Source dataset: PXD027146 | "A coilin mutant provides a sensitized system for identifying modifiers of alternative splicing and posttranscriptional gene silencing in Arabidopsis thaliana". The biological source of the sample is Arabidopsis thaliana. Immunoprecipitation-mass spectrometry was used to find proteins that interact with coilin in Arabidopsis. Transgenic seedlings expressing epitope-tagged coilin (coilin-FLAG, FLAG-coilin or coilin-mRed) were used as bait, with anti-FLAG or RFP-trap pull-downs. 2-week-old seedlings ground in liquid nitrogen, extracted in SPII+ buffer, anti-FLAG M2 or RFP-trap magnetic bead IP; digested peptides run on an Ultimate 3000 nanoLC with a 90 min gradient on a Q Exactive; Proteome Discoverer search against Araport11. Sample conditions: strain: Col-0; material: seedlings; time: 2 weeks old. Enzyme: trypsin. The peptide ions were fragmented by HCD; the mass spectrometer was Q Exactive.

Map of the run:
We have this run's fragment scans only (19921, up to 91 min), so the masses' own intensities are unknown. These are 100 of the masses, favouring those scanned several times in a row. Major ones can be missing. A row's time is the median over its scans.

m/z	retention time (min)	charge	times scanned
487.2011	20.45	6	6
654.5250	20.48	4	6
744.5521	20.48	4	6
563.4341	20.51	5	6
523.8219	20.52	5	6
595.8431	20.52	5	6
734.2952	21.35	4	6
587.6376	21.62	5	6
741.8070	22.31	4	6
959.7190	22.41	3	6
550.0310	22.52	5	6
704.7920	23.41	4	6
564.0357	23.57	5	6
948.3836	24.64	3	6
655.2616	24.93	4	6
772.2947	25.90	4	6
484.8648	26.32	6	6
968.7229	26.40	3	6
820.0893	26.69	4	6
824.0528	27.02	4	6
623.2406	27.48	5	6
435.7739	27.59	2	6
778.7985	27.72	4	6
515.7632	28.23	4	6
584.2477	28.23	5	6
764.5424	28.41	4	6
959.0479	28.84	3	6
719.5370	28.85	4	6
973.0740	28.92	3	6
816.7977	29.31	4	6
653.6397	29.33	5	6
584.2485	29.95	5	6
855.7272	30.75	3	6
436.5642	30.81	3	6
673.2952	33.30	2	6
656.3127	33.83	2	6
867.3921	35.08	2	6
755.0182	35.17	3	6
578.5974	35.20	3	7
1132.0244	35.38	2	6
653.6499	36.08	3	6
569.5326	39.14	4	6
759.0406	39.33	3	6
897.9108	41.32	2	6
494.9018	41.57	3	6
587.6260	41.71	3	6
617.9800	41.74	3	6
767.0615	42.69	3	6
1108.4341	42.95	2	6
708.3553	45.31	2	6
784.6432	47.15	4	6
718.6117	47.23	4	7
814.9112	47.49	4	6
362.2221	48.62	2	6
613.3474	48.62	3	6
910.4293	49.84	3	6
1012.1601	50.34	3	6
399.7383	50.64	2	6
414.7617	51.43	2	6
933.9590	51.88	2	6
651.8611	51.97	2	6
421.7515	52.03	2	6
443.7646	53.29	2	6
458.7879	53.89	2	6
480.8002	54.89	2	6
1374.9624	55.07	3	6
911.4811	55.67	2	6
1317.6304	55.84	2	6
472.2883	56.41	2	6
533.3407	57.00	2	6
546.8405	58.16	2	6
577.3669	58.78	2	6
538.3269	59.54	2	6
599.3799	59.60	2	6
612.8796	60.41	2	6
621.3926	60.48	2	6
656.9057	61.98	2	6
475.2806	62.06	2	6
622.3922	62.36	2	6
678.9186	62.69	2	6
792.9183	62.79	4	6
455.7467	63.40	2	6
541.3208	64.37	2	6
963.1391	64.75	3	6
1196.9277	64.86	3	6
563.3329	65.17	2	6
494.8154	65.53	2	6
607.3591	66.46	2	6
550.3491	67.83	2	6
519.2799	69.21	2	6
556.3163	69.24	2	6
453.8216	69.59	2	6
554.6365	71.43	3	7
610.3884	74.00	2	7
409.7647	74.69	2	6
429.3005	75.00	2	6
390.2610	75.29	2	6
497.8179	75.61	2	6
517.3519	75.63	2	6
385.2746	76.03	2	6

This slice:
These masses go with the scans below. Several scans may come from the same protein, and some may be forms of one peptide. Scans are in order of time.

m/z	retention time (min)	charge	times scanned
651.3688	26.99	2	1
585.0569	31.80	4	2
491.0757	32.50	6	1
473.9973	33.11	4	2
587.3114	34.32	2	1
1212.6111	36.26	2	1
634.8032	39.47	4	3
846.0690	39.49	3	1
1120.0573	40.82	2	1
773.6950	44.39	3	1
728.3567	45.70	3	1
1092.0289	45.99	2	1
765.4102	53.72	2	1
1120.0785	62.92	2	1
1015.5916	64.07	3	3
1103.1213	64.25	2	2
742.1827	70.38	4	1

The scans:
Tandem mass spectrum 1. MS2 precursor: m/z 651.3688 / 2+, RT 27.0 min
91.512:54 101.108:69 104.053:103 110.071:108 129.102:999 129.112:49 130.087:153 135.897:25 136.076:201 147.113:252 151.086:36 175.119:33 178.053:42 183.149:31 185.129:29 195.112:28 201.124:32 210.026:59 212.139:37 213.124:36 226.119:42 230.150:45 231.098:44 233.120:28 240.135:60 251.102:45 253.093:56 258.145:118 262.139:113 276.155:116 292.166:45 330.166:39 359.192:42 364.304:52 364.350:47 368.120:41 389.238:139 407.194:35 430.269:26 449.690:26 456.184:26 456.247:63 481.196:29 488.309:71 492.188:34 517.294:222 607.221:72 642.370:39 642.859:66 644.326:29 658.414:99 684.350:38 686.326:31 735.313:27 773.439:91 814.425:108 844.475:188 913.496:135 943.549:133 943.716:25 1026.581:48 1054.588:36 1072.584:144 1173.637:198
Candidate sequences:
1. KTEVADGLVLEK (confidence 99%)
From: Delta-1-pyrroline-5-carboxylate synthase A (P5CSA, P54887)
Matched peaks: 101.11 = a1 | 129.10 = y1-H2O | 130.09 = y1-NH3 | 147.11 = y1 | 212.14 = b2-H2O | 213.12 = b2-NH3 | 230.15 = b2 | 231.10 = int(TE) | 258.15 = y2-H2O | 276.16 = y2 | 330.17 = int(TEV) | 359.19 = b3 | 389.24 = y3 | 488.31 = y4 | 642.37 = precursor-H2O²⁺ | 642.86 = precursor-NH3²⁺ | 644.33 = b6 | 658.41 = y6 | 773.44 = y7 | 814.43 = b8 | 844.48 = y8 | 913.50 = b9 | 943.55 = y9 | 1026.58 = b10 | 1054.59 = y10-H2O | 1072.58 = y10 | 1173.64 = y11

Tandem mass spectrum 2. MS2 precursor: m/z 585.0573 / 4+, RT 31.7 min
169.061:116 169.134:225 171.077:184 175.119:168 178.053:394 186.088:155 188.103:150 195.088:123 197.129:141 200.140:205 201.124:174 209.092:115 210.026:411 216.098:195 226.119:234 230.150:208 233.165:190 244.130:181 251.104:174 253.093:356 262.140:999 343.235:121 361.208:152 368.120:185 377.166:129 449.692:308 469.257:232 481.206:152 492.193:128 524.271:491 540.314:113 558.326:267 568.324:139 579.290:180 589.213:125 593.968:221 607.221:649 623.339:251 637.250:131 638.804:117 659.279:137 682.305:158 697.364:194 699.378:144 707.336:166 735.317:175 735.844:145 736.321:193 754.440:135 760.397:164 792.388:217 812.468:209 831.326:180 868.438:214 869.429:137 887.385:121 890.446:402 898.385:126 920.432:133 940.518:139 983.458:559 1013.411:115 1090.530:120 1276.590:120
Candidate sequences:
1. NTTKIPVLGHADGIC[Carbamidomethyl]HVYVDK (confidence 99%)
From: Delta-1-pyrroline-5-carboxylate synthase A (P5CSA, P54887)
Matched peaks: 188.10 = a2 | 216.10 = b2 | 244.13 = y2-H2O | 262.14 = y2 | 343.24 = int(TKI) | 361.21 = y3 | 524.27 = y4 | 540.31 = b5-H2O | 558.33 = b5 | 593.97 = y16³⁺ | 623.34 = y5 | 638.80 = y11²⁺ | 707.34 = y12²⁺ | 735.84 = y13²⁺ | 754.44 = b7 | 760.40 = y6 | 792.39 = y14²⁺ | 890.45 = y16²⁺ | 920.43 = y7 | 1090.53 = y9 | 1276.59 = y11

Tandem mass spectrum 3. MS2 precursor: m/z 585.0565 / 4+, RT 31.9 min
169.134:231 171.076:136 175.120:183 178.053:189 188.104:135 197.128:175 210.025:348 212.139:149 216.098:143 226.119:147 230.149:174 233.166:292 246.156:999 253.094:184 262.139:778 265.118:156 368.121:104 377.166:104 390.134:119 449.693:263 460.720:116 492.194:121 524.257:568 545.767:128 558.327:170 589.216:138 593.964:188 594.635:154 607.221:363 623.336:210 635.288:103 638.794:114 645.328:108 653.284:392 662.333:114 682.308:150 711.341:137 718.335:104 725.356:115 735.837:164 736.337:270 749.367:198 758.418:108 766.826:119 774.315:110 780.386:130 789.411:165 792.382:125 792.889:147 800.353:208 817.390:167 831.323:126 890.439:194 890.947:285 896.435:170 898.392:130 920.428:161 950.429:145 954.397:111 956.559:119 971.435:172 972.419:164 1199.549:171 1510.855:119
The same precursor as scan 2 and at about the same time. The peaks in common include that scan's y2, y5, y7, y11²⁺, y13²⁺, y14²⁺, y16²⁺ and y16³⁺.
Candidate sequences:
1. NTTKIPVLGHADGIC[Carbamidomethyl]HVYVDK (confidence 99%)
From: Delta-1-pyrroline-5-carboxylate synthase A (P5CSA, P54887)
Matched peaks: 188.10 = a2 | 216.10 = b2 | 262.14 = y2 | 460.72 = y7²⁺ | 545.77 = y9²⁺ | 558.33 = b5 | 593.96 = y16³⁺ | 623.34 = y5 | 638.79 = y11²⁺ | 735.84 = y13²⁺ | 736.34 = y13²⁺ iso1 | 789.41 = b15²⁺ | 792.38 = y14²⁺ | 792.89 = y14²⁺ iso1 | 890.44 = y16²⁺ | 890.95 = y16²⁺ iso1 | 920.43 = y7

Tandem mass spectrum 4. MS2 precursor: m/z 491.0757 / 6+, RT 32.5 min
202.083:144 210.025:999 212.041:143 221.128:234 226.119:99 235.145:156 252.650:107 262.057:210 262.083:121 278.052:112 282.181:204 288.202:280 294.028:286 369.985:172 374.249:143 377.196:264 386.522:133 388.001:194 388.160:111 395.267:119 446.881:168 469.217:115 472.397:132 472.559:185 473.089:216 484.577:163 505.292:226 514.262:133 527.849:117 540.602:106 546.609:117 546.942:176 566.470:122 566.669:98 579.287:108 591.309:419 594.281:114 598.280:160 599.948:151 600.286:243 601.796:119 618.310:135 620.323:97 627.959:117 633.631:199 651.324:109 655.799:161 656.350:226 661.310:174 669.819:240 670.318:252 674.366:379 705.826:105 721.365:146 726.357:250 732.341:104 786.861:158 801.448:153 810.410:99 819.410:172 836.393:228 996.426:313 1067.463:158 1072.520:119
Candidate sequences:
1. IPVLGHADGIC[Carbamidomethyl]HVYVDKAC[Carbamidomethyl]DTDMAKR (confidence 90%)
From: Delta-1-pyrroline-5-carboxylate synthase A (P5CSA, P54887)
Matched peaks: 374.25 = y3 | 505.29 = y4 | 598.28 = y10²⁺ | 620.32 = y5 | 655.80 = y11²⁺ | 721.37 = y6 | 786.86 = y13²⁺ | 836.39 = y7 | 996.43 = y8 | 1067.46 = y9

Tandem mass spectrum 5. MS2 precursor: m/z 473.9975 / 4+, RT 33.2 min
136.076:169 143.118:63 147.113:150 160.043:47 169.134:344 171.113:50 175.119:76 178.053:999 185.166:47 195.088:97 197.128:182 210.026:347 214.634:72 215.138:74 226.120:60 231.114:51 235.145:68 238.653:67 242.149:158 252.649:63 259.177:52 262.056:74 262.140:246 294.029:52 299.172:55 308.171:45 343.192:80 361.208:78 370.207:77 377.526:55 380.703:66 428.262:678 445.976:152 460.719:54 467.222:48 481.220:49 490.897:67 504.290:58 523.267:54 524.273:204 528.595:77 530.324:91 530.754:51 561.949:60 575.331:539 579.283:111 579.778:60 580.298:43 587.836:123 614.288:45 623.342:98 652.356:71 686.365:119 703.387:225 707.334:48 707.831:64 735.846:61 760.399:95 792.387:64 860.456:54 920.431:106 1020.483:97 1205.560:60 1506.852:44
Against scan 3, the neutral mass is about 444.24 Da lighter. The peaks in common include that scan's y2, y5, y7, y7²⁺, y13²⁺ and y14²⁺.
Candidate sequences:
1. IPVLGHADGIC[Carbamidomethyl]HVYVDK (confidence 99%)
From: Delta-1-pyrroline-5-carboxylate synthase A (P5CSA, P54887) (or a close relative)
Matched peaks: 136.08 = imm. Y | 147.11 = y1 | 262.14 = y2 | 308.17 = int(LGH) | 361.21 = y3 | 380.70 = y6²⁺ | 460.72 = y7²⁺ | 490.90 = y13³⁺ | 504.29 = int(PVLGH) | 524.27 = y4 | 528.60 = y14³⁺ | 575.33 = int(PVLGHA) | 623.34 = y5 | 707.33 = y12²⁺ | 707.83 = y12²⁺ iso1 | 735.85 = y13²⁺ | 760.40 = y6 | 792.39 = y14²⁺ | 860.46 = b9 | 920.43 = y7 | 1205.56 = y10

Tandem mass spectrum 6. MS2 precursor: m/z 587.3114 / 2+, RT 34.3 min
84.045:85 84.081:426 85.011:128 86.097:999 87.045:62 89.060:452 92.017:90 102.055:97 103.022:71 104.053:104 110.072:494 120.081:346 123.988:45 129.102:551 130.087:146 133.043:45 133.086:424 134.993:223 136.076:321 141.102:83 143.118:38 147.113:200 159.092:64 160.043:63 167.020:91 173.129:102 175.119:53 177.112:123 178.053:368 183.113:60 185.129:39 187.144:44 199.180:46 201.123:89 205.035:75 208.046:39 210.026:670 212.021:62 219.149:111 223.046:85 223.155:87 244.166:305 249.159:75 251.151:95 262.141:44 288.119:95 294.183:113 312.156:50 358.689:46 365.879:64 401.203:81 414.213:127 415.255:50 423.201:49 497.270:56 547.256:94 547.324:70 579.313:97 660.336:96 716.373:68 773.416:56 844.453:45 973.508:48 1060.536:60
Candidate sequences:
1. ISEALIGMDPK (confidence 99%)
From: Cytosolic enolase 3 (ENO3, Q9ZW34)
Matched peaks: 84.05 = imm. E-H2O | 84.08 = imm. K-NH3 | 86.10 = imm. L/I | 102.06 = imm. E | 104.05 = imm. M | 129.10 = y1-H2O | 130.09 = y1-NH3 | 147.11 = y1 | 173.13 = a2 | 183.11 = b2-H2O | 201.12 = b2 | 244.17 = y2 | 288.12 = int(SEA) | 312.16 = b3-H2O | 401.20 = b4 | 414.21 = y8-NH3²⁺ | 547.26 = y5 | 660.34 = y6 | 773.42 = y7 | 844.45 = y8 | 973.51 = y9 | 1060.54 = y10

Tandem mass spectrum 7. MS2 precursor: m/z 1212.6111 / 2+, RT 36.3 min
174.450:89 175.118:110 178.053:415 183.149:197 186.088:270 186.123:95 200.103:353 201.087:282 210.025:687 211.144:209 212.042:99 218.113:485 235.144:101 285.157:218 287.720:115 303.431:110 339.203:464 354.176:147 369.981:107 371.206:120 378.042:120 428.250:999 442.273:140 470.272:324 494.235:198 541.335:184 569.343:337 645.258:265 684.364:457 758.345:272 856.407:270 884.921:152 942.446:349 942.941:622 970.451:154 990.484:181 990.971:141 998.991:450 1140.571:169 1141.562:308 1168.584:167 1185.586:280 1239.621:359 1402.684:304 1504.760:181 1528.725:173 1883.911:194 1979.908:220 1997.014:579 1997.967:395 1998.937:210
Candidate sequences:
1. GKGQVVDGDNGIVYTHQDIPIQA (confidence 99%)
From: Delta-1-pyrroline-5-carboxylate synthase A (P5CSA, P54887)
Matched peaks: 183.15 = int(IP-CO) | 186.09 = int(GQ) | 186.12 = b2 | 200.10 = y2-H2O | 201.09 = y2-NH3 | 211.14 = int(IP) | 218.11 = y2 | 285.16 = int(GQV) | 339.20 = int(PIQ) | 354.18 = b4-NH3 | 371.21 = b4 | 428.25 = y4 | 442.27 = a5 | 470.27 = b5 | 494.24 = int(HQDI) | 541.34 = y5 | 569.34 = b6 | 684.36 = b7 | 856.41 = b9 | 884.92 = b17²⁺ | 942.45 = b18²⁺ | 942.94 = b18²⁺ iso1 | 970.45 = b10 | 990.48 = b19-NH3²⁺ | 998.99 = b19²⁺ | 1140.57 = b12 | 1168.58 = y10-NH3 | 1185.59 = y10 | 1239.62 = b13 | 1402.68 = b14 | 1883.91 = b18 | 1979.91 = b19-NH3

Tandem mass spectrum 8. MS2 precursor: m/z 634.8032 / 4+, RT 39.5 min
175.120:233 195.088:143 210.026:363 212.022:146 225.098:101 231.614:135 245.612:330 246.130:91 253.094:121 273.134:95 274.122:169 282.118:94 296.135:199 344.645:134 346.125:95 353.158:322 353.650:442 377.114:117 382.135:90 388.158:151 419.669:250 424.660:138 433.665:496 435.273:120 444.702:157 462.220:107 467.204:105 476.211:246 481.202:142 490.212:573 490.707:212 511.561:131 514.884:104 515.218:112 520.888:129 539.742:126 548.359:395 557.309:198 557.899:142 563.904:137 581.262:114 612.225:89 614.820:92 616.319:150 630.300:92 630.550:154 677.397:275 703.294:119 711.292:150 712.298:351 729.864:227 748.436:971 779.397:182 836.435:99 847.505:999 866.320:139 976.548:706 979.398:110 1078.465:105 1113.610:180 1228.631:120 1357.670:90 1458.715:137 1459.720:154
Candidate sequences:
1. HGSAHTDC[Carbamidomethyl]IVTEDHEVAELFLR (confidence 99%)
From: Delta-1-pyrroline-5-carboxylate synthase A (P5CSA, P54887)
Matched peaks: 175.12 = y1 | 195.09 = b2 | 225.10 = int(DH-CO) | 245.61 = b5²⁺ | 246.13 = int(C[Carbamidomethyl]I-CO) | 253.09 = int(DH) | 274.12 = int(C[Carbamidomethyl]I) | 282.12 = b3 | 296.14 = b6²⁺ | 344.65 = b7-H2O²⁺ | 346.13 = int(TED) | 353.16 = b4 | 353.65 = b7²⁺ | 377.11 = int(TDC[Carbamidomethyl]) | 382.14 = int(EDH) | 424.66 = b8-H2O²⁺ | 433.67 = b8²⁺ | 435.27 = y3 | 462.22 = a5 | 481.20 = b9-H2O²⁺ | 490.21 = b5 | 520.89 = b14³⁺ | 539.74 = b10²⁺ | 548.36 = y4 | 557.31 = y9²⁺ | 563.90 = b15³⁺ | 581.26 = b11-H2O²⁺ | 614.82 = y10²⁺ | 630.30 = precursor-H2O⁴⁺ | 630.55 = precursor-NH3⁴⁺ | 677.40 = y5 | 703.29 = b13-H2O²⁺ | 712.30 = b13²⁺ | 729.86 = y12²⁺ | 748.44 = y6 | 779.40 = y13²⁺ | 847.51 = y7 | 866.32 = b8 | 976.55 = y8 | 979.40 = b9 | 1078.47 = b10 | 1113.61 = y9 | 1228.63 = y10 | 1357.67 = y11 | 1458.72 = y12 | 1459.72 = y12 iso1

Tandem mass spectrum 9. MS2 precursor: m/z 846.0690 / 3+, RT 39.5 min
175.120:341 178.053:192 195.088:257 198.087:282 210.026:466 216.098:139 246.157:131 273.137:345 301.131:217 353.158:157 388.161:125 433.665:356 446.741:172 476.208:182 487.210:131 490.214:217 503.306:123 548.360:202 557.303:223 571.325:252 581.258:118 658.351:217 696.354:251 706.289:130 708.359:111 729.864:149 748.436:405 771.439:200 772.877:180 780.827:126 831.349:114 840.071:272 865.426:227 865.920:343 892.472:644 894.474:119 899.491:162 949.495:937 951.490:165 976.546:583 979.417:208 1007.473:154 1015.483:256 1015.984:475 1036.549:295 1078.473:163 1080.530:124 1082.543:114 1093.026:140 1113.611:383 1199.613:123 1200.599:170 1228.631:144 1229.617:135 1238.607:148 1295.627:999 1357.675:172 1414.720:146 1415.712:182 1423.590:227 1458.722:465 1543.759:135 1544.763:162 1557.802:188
The same neutral mass as scan 8, at another charge and at about the same time. Shared peaks include scan 8's y6, y8, y9, y9²⁺, y10, y11, y12 and y12²⁺.
Candidate sequences:
1. HGSAHTDC[Carbamidomethyl]IVTEDHEVAELFLR (confidence 99%)
From: Delta-1-pyrroline-5-carboxylate synthase A (P5CSA, P54887)
Matched peaks: 175.12 = y1 | 195.09 = b2 | 198.09 = int(GSA-H2O) | 216.10 = int(GSA) | 353.16 = b4 | 433.67 = b8²⁺ | 490.21 = b5 | 548.36 = y4 | 557.30 = y9²⁺ | 581.26 = b11-H2O²⁺ | 706.29 = b7 | 729.86 = y12²⁺ | 748.44 = y6 | 780.83 = b14²⁺ | 840.07 = precursor-H2O³⁺ | 976.55 = y8 | 979.42 = b9 | 1015.48 = y17-NH3²⁺ | 1015.98 = y17-NH3²⁺ iso1 | 1078.47 = b10 | 1113.61 = y9 | 1228.63 = y10 | 1357.68 = y11 | 1423.59 = b13 | 1458.72 = y12 | 1557.80 = y13

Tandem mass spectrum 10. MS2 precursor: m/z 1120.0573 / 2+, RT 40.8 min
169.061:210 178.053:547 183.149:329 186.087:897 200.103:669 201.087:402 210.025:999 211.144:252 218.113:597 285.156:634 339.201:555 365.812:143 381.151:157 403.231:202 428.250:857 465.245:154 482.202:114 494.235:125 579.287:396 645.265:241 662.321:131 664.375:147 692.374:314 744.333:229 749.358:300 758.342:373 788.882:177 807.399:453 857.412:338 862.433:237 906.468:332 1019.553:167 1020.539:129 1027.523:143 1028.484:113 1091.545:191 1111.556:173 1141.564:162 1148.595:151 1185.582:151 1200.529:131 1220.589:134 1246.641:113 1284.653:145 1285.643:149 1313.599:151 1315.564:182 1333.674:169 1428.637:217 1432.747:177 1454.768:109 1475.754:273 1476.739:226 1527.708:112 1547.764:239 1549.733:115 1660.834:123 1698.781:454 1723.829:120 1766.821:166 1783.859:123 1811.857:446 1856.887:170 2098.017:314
Against scan 7, this peptide measures about 185.11 Da lighter. Recurring here: scan 7's y2, y4 and y10. Shifted by that mass: that scan's b18 to 1698.78 (b16 here).
Candidate sequences:
1. GQVVDGDNGIVYTHQDIPIQA (confidence 90%)
From: Delta-1-pyrroline-5-carboxylate synthase A (P5CSA, P54887)
Matched peaks: 169.06 = b2-NH3 | 186.09 = b2 | 200.10 = y2-H2O | 201.09 = y2-NH3 | 218.11 = y2 | 285.16 = b3 | 339.20 = int(PIQ) | 381.15 = int(HQD) | 428.25 = y4 | 482.20 = int(THQD) | 494.24 = int(HQDI) | 1027.52 = y19²⁺ | 1091.55 = y20²⁺ | 1185.58 = y10 | 1284.65 = y11 | 1454.77 = y13 | 1698.78 = b16 | 1723.83 = y16-NH3 | 1783.86 = a17 | 1811.86 = b17

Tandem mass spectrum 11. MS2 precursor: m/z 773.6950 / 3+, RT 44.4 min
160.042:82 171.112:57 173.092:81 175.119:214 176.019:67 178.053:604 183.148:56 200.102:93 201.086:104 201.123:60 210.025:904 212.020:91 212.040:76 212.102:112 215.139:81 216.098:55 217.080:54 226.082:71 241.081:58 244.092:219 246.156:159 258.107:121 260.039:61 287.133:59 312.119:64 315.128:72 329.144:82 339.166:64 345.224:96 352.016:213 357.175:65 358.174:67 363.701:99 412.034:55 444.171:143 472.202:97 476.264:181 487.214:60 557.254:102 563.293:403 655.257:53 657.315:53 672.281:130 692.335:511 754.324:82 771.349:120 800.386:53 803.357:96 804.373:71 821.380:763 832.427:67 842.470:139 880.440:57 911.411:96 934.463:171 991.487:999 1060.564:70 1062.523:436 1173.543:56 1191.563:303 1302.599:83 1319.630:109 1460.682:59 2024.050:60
Candidate sequences:
1. AENELDVASAQEAGLEESMVAR (confidence 99%)
From: Delta-1-pyrroline-5-carboxylate synthase A (P5CSA, P54887)
Matched peaks: 171.11 = int(VA) | 173.09 = a2 | 175.12 = y1 | 200.10 = int(AQ) | 201.09 = b2 | 216.10 = int(EN-CO) | 217.08 = int(ES) | 226.08 = int(EN-H2O) | 244.09 = int(EN) | 246.16 = y2 | 258.11 = int(QE) | 287.13 = a3 | 315.13 = b3 | 329.14 = int(AQE) | 339.17 = int(NEL-H2O) | 345.22 = y3 | 357.18 = int(NEL) | 358.17 = int(ASAQ) | 444.17 = b4 | 472.20 = int(NELD) | 476.26 = y4 | 557.25 = b5 | 563.29 = y5 | 655.26 = b6-NH3 | 672.28 = b6 | 692.34 = y6 | 754.32 = b7-NH3 | 771.35 = b7 | 821.38 = y7 | 911.41 = b9-H2O | 934.46 = y8 | 991.49 = y9 | 1062.52 = y10 | 1173.54 = y11-H2O | 1191.56 = y11 | 1302.60 = y12-NH3 | 1319.63 = y12

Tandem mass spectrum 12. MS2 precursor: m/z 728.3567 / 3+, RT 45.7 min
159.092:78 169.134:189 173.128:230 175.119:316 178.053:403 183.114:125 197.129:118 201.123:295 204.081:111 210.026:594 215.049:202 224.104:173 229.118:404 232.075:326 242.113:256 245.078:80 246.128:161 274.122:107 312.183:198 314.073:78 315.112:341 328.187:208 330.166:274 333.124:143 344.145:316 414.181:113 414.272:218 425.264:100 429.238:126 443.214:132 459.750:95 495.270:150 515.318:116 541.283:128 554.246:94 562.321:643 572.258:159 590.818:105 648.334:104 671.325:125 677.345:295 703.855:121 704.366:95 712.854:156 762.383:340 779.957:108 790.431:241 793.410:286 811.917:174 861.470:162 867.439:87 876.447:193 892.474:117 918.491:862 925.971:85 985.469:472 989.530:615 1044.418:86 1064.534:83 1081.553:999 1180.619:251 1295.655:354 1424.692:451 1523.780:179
Candidate sequences:
1. AC[Carbamidomethyl]TVEVVEDVYGAIDHIHR (confidence 99%)
From: Delta-1-pyrroline-5-carboxylate synthase A (P5CSA, P54887)
Matched peaks: 173.13 = int(TV-CO) | 175.12 = y1 | 183.11 = int(TV-H2O) | 201.12 = int(TV) | 204.08 = a2 | 229.12 = int(VE) | 232.08 = b2 | 245.08 = int(ED) | 312.18 = y2 | 315.11 = b3-H2O | 328.19 = int(VEV) | 330.17 = y5-H2O²⁺ | 333.12 = b3 | 344.15 = int(VED) | 414.18 = b4-H2O | 425.26 = y3 | 429.24 = int(TVEV) | 443.21 = int(VVED) | 459.75 = y8²⁺ | 541.28 = y9²⁺ | 562.32 = y4 | 590.82 = y10²⁺ | 648.33 = y11²⁺ | 677.35 = y5 | 703.86 = y12-H2O²⁺ | 712.85 = y12²⁺ | 762.38 = y13²⁺ | 790.43 = y6 | 811.92 = y14²⁺ | 861.47 = y7 | 867.44 = y15-H2O²⁺ | 876.45 = y15²⁺ | 918.49 = y8 | 925.97 = y16²⁺ | 1064.53 = y9-NH3 | 1081.55 = y9 | 1180.62 = y10 | 1295.66 = y11 | 1424.69 = y12 | 1523.78 = y13

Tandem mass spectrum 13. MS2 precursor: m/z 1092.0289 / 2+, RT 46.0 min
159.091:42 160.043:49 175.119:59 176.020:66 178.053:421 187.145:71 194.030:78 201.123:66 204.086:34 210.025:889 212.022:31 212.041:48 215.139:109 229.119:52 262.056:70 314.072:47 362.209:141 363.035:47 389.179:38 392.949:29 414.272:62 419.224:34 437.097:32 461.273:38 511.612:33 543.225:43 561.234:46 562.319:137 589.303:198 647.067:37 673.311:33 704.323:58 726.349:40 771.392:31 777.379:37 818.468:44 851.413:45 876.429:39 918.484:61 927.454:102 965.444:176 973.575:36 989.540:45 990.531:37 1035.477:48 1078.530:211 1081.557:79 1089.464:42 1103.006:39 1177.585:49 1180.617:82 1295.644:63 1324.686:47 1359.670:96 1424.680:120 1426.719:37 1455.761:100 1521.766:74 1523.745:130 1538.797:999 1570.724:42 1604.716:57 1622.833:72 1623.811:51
Same neutral mass as scan 12, at another charge and at about the same time. The peaks in common include that scan's y1, y4, y8, y9, y10, y11, y12 and y15²⁺.
Candidate sequences:
1. AC[Carbamidomethyl]TVEVVEDVYGAIDHIHR (confidence 99%)
From: Delta-1-pyrroline-5-carboxylate synthase A (P5CSA, P54887)
Matched peaks: 175.12 = y1 | 543.23 = b5-H2O | 561.23 = b5 | 562.32 = y4 | 704.32 = y12-NH3²⁺ | 876.43 = y15²⁺ | 918.48 = y8 | 927.45 = b17-H2O²⁺ | 1081.56 = y9 | 1180.62 = y10 | 1295.64 = y11 | 1424.68 = y12 | 1523.75 = y13 | 1622.83 = y14

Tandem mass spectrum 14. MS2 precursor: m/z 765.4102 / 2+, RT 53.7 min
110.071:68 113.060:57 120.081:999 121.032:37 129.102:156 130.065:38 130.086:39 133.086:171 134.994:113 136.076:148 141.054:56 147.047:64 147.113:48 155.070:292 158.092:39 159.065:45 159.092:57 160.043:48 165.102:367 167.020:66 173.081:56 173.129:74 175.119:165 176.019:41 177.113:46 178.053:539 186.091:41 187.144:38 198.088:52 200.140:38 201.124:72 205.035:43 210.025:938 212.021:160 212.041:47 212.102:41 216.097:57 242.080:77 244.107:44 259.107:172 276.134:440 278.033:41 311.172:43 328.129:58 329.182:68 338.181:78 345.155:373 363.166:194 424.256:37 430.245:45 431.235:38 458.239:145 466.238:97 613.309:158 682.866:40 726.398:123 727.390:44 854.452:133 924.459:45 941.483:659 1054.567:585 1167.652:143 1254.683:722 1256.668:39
Candidate sequences:
1. FQSIISQLFQYR (confidence 99%)
From: ATP-dependent Clp protease proteolytic subunit 5, chloroplastic (CLPP5, Q9S834)
Matched peaks: 120.08 = imm. F | 136.08 = imm. Y | 158.09 = y1-NH3 | 173.13 = int(SI-CO) | 175.12 = y1 | 198.09 = int(QS-H2O) | 201.12 = int(SI) | 216.10 = int(QS) | 259.11 = b2-NH3 | 276.13 = b2 | 311.17 = int(QSI-H2O) | 329.18 = int(QSI) | 338.18 = y2 | 345.16 = b3-H2O | 363.17 = b3 | 458.24 = b4-H2O | 466.24 = y3 | 613.31 = y4 | 682.87 = y11-H2O²⁺ | 726.40 = y5 | 854.45 = y6 | 924.46 = y7-NH3 | 941.48 = y7 | 1054.57 = y8 | 1167.65 = y9 | 1254.68 = y10

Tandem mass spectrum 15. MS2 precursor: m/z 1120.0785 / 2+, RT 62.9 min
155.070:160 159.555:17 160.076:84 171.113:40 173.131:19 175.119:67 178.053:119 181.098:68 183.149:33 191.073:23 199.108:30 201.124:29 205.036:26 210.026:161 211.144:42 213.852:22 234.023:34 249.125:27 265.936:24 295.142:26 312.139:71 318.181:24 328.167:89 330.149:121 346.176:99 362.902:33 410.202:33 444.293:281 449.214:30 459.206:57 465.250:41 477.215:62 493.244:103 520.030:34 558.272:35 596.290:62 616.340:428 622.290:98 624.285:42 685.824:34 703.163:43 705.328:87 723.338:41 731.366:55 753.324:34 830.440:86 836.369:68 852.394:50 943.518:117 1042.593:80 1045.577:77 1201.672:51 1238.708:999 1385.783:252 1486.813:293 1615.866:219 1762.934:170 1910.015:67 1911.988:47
Candidate sequences:
1. MPTFFETFPVVLVDGDGIVR (confidence 99%)
From: Photosystem II CP47 reaction center protein (psbB, P56777)
Matched peaks: 171.11 = int(GI) | 175.12 = y1 | 181.10 = int(PT-H2O) | 199.11 = int(PT) | 249.13 = int(TF) | 295.14 = int(FF) | 312.14 = b3-H2O | 328.17 = int(PTF-H2O) | 330.15 = b3 | 346.18 = int(PTF) | 444.29 = y4 | 459.21 = b4-H2O | 477.22 = b4 | 493.24 = int(PTFF) | 596.29 = a5 | 616.34 = y6 | 622.29 = int(PTFFE) | 624.29 = b5 | 723.34 = int(PTFFET) | 731.37 = y7 | 753.32 = b6 | 830.44 = y8 | 836.37 = b7-H2O | 943.52 = y9 | 1042.59 = y10 | 1238.71 = y12 | 1385.78 = y13 | 1486.81 = y14 | 1615.87 = y15 | 1762.93 = y16 | 1910.02 = y17

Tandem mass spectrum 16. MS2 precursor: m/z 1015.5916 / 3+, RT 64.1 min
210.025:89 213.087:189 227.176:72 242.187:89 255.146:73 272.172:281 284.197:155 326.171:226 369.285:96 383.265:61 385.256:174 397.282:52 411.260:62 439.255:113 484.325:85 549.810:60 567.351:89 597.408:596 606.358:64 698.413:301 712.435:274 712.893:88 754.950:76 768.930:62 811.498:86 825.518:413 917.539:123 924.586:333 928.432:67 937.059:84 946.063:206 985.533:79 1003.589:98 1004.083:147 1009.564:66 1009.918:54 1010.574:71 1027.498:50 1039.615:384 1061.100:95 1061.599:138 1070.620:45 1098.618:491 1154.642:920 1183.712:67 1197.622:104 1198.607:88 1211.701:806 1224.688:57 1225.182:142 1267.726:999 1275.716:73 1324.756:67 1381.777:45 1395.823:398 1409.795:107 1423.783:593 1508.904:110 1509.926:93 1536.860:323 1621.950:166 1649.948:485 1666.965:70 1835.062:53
Candidate sequences:
1. LIGLVTSREEIPDLLKLDDVIDLVIPR (confidence 99%)
From: Delta-1-pyrroline-5-carboxylate synthase A (P5CSA, P54887) (or a close relative)
Matched peaks: 213.09 = int(PD) | 227.18 = b2 | 242.19 = int(LK) | 255.15 = y2-NH3 | 272.17 = y2 | 284.20 = b3 | 326.17 = int(IPD) | 369.29 = a4 | 383.27 = int(IGLV) | 385.26 = y3 | 397.28 = b4 | 439.26 = int(IPDL) | 484.33 = y4 | 549.81 = b10²⁺ | 567.35 = int(PDLLK) | 606.36 = b11²⁺ | 698.41 = y12²⁺ | 712.44 = y6 | 754.95 = y13²⁺ | 768.93 = b14²⁺ | 811.50 = y14²⁺ | 825.52 = y7 | 917.54 = y16²⁺ | 924.59 = y8 | 937.06 = b17-H2O²⁺ | 946.06 = b17²⁺ | 1003.59 = b18²⁺ | 1004.08 = b18²⁺ iso1 | 1009.92 = precursor-NH3³⁺ | 1039.62 = y9 | 1061.10 = b19²⁺ | 1061.60 = b19²⁺ iso1 | 1070.62 = a10 | 1098.62 = b10 | 1154.64 = y10 | 1183.71 = a11 | 1211.70 = b11 | 1224.69 = b22²⁺ | 1225.18 = b22²⁺ iso1 | 1267.73 = y11 | 1324.76 = y23²⁺ | 1395.82 = y12 | 1409.80 = y25²⁺ | 1423.78 = b13 | 1508.90 = y13 | 1536.86 = b14 | 1621.95 = a15 | 1649.95 = b15

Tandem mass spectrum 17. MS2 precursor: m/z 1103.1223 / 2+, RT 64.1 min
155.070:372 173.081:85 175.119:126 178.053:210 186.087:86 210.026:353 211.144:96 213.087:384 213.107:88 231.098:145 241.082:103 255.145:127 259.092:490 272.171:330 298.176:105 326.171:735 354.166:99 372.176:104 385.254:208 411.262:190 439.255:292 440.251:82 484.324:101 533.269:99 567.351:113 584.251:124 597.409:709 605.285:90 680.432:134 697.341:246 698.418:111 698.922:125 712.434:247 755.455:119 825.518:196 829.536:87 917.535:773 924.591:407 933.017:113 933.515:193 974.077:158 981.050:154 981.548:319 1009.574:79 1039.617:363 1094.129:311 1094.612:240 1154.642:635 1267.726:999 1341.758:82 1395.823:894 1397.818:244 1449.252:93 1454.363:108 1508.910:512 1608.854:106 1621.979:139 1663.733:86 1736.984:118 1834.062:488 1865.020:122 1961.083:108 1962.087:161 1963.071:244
Relative to scan 16, this peptide measures about 839.52 Da lighter. The peaks in common include that scan's y8, y9, y10, y11, y12, y12²⁺, y13 and y16²⁺. Shifted by that mass: scan 16's b10 to 259.09 (b2 here), b11 to 372.18 (b3 here), b13 to 584.25 (b5 here), b14 to 697.34 (b6 here).
Candidate sequences:
1. EEIPDLLKLDDVIDLVIPR (confidence 99%)
From: Delta-1-pyrroline-5-carboxylate synthase A (P5CSA, P54887) (or a close relative)
Matched peaks: 175.12 = y1 | 211.14 = int(IP) | 213.09 = int(PD) | 231.10 = a2 | 241.08 = b2-H2O | 255.15 = y2-NH3 | 259.09 = b2 | 272.17 = y2 | 326.17 = int(IPD) | 354.17 = b3-H2O | 372.18 = b3 | 385.25 = y3 | 439.26 = int(IPDL) | 484.32 = y4 | 567.35 = int(PDLLK) | 584.25 = b5 | 597.41 = y5 | 680.43 = int(PDLLKL) | 697.34 = b6 | 698.42 = y12²⁺ | 698.92 = y12²⁺ iso1 | 712.43 = y6 | 825.52 = y7 | 917.54 = y16²⁺ | 924.59 = y8 | 974.08 = y17²⁺ | 1039.62 = y9 | 1094.13 = precursor-H2O²⁺ | 1094.61 = precursor-NH3²⁺ | 1154.64 = y10 | 1267.73 = y11 | 1395.82 = y12 | 1508.91 = y13 | 1608.85 = b14 | 1621.98 = y14 | 1834.06 = y16

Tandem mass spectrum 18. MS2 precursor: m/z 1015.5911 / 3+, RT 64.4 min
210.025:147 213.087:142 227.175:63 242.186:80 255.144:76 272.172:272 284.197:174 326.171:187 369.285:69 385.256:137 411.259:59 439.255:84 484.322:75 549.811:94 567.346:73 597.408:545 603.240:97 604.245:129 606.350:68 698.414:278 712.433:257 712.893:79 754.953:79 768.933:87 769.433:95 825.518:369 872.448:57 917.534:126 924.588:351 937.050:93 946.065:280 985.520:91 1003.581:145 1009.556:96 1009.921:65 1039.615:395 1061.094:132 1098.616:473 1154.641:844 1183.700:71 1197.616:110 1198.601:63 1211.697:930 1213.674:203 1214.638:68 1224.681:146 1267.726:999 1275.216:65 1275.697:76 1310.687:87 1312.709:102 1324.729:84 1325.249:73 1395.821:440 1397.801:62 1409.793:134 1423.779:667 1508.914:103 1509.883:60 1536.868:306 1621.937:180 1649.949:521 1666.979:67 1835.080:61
The same precursor as scan 16 and at about the same time. The peaks in common include scan 16's y10, y11, y12, y12²⁺, y13, y13²⁺, y16²⁺ and y25²⁺.
Candidate sequences:
1. LIGLVTSREEIPDLLKLDDVIDLVIPR (confidence 99%)
From: Delta-1-pyrroline-5-carboxylate synthase A (P5CSA, P54887) (or a close relative)
Matched peaks: 213.09 = int(PD) | 227.18 = b2 | 242.19 = int(LK) | 255.14 = y2-NH3 | 272.17 = y2 | 284.20 = b3 | 326.17 = int(IPD) | 385.26 = y3 | 439.26 = int(IPDL) | 484.32 = y4 | 549.81 = b10²⁺ | 567.35 = int(PDLLK) | 606.35 = b11²⁺ | 698.41 = y12²⁺ | 712.43 = y6 | 754.95 = y13²⁺ | 768.93 = b14²⁺ | 769.43 = b14²⁺ iso1 | 825.52 = y7 | 917.53 = y16²⁺ | 924.59 = y8 | 946.07 = b17²⁺ | 1003.58 = b18²⁺ | 1009.92 = precursor-NH3³⁺ | 1039.62 = y9 | 1061.09 = b19²⁺ | 1098.62 = b10 | 1154.64 = y10 | 1183.70 = a11 | 1211.70 = b11 | 1224.68 = b22²⁺ | 1267.73 = y11 | 1275.22 = y22²⁺ | 1395.82 = y12 | 1409.79 = y25²⁺ | 1423.78 = b13 | 1508.91 = y13 | 1536.87 = b14 | 1649.95 = b15

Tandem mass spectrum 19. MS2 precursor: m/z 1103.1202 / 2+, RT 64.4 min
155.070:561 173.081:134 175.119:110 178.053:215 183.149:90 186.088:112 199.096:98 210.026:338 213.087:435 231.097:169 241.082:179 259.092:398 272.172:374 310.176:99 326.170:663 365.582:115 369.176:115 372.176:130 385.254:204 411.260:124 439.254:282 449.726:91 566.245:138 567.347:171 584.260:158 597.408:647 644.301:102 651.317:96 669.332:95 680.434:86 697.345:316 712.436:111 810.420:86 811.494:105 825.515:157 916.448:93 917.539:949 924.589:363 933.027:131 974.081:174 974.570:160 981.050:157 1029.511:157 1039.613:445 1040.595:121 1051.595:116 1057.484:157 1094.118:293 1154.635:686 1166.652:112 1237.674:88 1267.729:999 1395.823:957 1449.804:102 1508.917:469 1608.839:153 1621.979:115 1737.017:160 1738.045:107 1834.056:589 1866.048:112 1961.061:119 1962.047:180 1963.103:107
Same precursor as scan 17 and at about the same time. Recurring here: that scan's y10, y11, y12, y13, y14, y16, y16²⁺ and y17²⁺.
Candidate sequences:
1. EEIPDLLKLDDVIDLVIPR (confidence 99%)
From: Delta-1-pyrroline-5-carboxylate synthase A (P5CSA, P54887) (or a close relative)
Matched peaks: 175.12 = y1 | 213.09 = int(PD) | 231.10 = a2 | 241.08 = b2-H2O | 259.09 = b2 | 272.17 = y2 | 326.17 = int(IPD) | 372.18 = b3 | 385.25 = y3 | 439.25 = int(IPDL) | 566.25 = b5-H2O | 567.35 = int(PDLLK) | 584.26 = b5 | 597.41 = y5 | 680.43 = int(PDLLKL) | 697.35 = b6 | 712.44 = y6 | 810.42 = b7 | 811.49 = y14²⁺ | 825.52 = y7 | 917.54 = y16²⁺ | 924.59 = y8 | 974.08 = y17²⁺ | 1039.61 = y9 | 1051.60 = b9 | 1094.12 = precursor-H2O²⁺ | 1154.64 = y10 | 1267.73 = y11 | 1395.82 = y12 | 1508.92 = y13 | 1608.84 = b14 | 1621.98 = y14 | 1737.02 = y15 | 1834.06 = y16

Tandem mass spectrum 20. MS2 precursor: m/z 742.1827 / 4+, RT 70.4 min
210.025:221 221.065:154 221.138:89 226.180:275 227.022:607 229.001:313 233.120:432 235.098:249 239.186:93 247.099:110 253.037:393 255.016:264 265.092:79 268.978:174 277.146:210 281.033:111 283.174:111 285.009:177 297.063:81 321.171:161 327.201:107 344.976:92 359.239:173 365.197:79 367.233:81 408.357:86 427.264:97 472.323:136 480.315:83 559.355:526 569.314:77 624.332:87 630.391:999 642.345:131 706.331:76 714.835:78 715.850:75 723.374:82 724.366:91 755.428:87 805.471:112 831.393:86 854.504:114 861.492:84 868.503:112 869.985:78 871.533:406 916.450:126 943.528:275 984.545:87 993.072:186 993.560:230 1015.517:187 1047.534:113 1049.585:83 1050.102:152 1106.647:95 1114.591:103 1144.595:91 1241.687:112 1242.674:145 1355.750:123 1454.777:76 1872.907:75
Candidate sequences:
1. TSSPLGVLLIVFESRPDALVQIASLAIR (confidence 45%)
2. TSSPIGVLLIVFESRPDALVQIASLAIR (confidence 45%)
From: Delta-1-pyrroline-5-carboxylate synthase A (P5CSA, P54887) (or a close relative)
Matched peaks under the best match: 359.24 = y3 | 367.23 = int(PLGV) | 427.26 = y8-H2O²⁺ | 472.32 = y4 | 480.32 = int(PLGVL) | 559.36 = y5 | 624.33 = b7-H2O | 630.39 = y6 | 642.35 = b7 | 755.43 = b8 | 805.47 = y15²⁺ | 854.50 = y8-NH3 | 868.50 = b9 | 869.99 = y16²⁺ | 871.53 = y8 | 943.53 = y17²⁺ | 984.55 = y18-NH3²⁺

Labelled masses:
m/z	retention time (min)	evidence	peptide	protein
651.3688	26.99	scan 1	KTEVADGLVLEK	P5CSA
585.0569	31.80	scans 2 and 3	NTTKIPVLGHADGIC[Carbamidomethyl]HVYVDK	P5CSA
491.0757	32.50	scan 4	IPVLGHADGIC[Carbamidomethyl]HVYVDKAC[Carbamidomethyl]DTDMAKR	P5CSA
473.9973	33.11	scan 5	IPVLGHADGIC[Carbamidomethyl]HVYVDK	P5CSA (or a close relative)
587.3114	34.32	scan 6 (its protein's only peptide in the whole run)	ISEALIGMDPK	ENO3 (rests on one peptide)
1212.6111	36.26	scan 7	GKGQVVDGDNGIVYTHQDIPIQA	P5CSA
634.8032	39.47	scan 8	HGSAHTDC[Carbamidomethyl]IVTEDHEVAELFLR	P5CSA
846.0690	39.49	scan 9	HGSAHTDC[Carbamidomethyl]IVTEDHEVAELFLR	P5CSA
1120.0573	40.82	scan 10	GQVVDGDNGIVYTHQDIPIQA	P5CSA
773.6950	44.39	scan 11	AENELDVASAQEAGLEESMVAR	P5CSA
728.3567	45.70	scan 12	AC[Carbamidomethyl]TVEVVEDVYGAIDHIHR	P5CSA
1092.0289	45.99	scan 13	AC[Carbamidomethyl]TVEVVEDVYGAIDHIHR	P5CSA
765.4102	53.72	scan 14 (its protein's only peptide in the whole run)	FQSIISQLFQYR	CLPP5 (rests on one peptide)
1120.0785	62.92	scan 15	MPTFFETFPVVLVDGDGIVR	psbB
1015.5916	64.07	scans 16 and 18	LIGLVTSREEIPDLLKLDDVIDLVIPR	P5CSA (or a close relative)
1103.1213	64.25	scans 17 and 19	EEIPDLLKLDDVIDLVIPR	P5CSA (or a close relative)
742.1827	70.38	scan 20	TSSPLGVLLIVFESRPDALVQIASLAIR (I or L uncertain)	P5CSA (or a close relative)

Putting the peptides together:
- Scans 1, 2, 3, 4, 5, 7, 8, 9, 10, 11, 12, 13, 16, 17, 18, 19 and 20: 12 peptides of Delta-1-pyrroline-5-carboxylate synthase A (P5CSA, P54887). These scans cover residues 337-358, 389-428, 464-490, 501-530, 601-641 and 695-717 of its 717 residues. 4 of the peptides could also come from a close relative.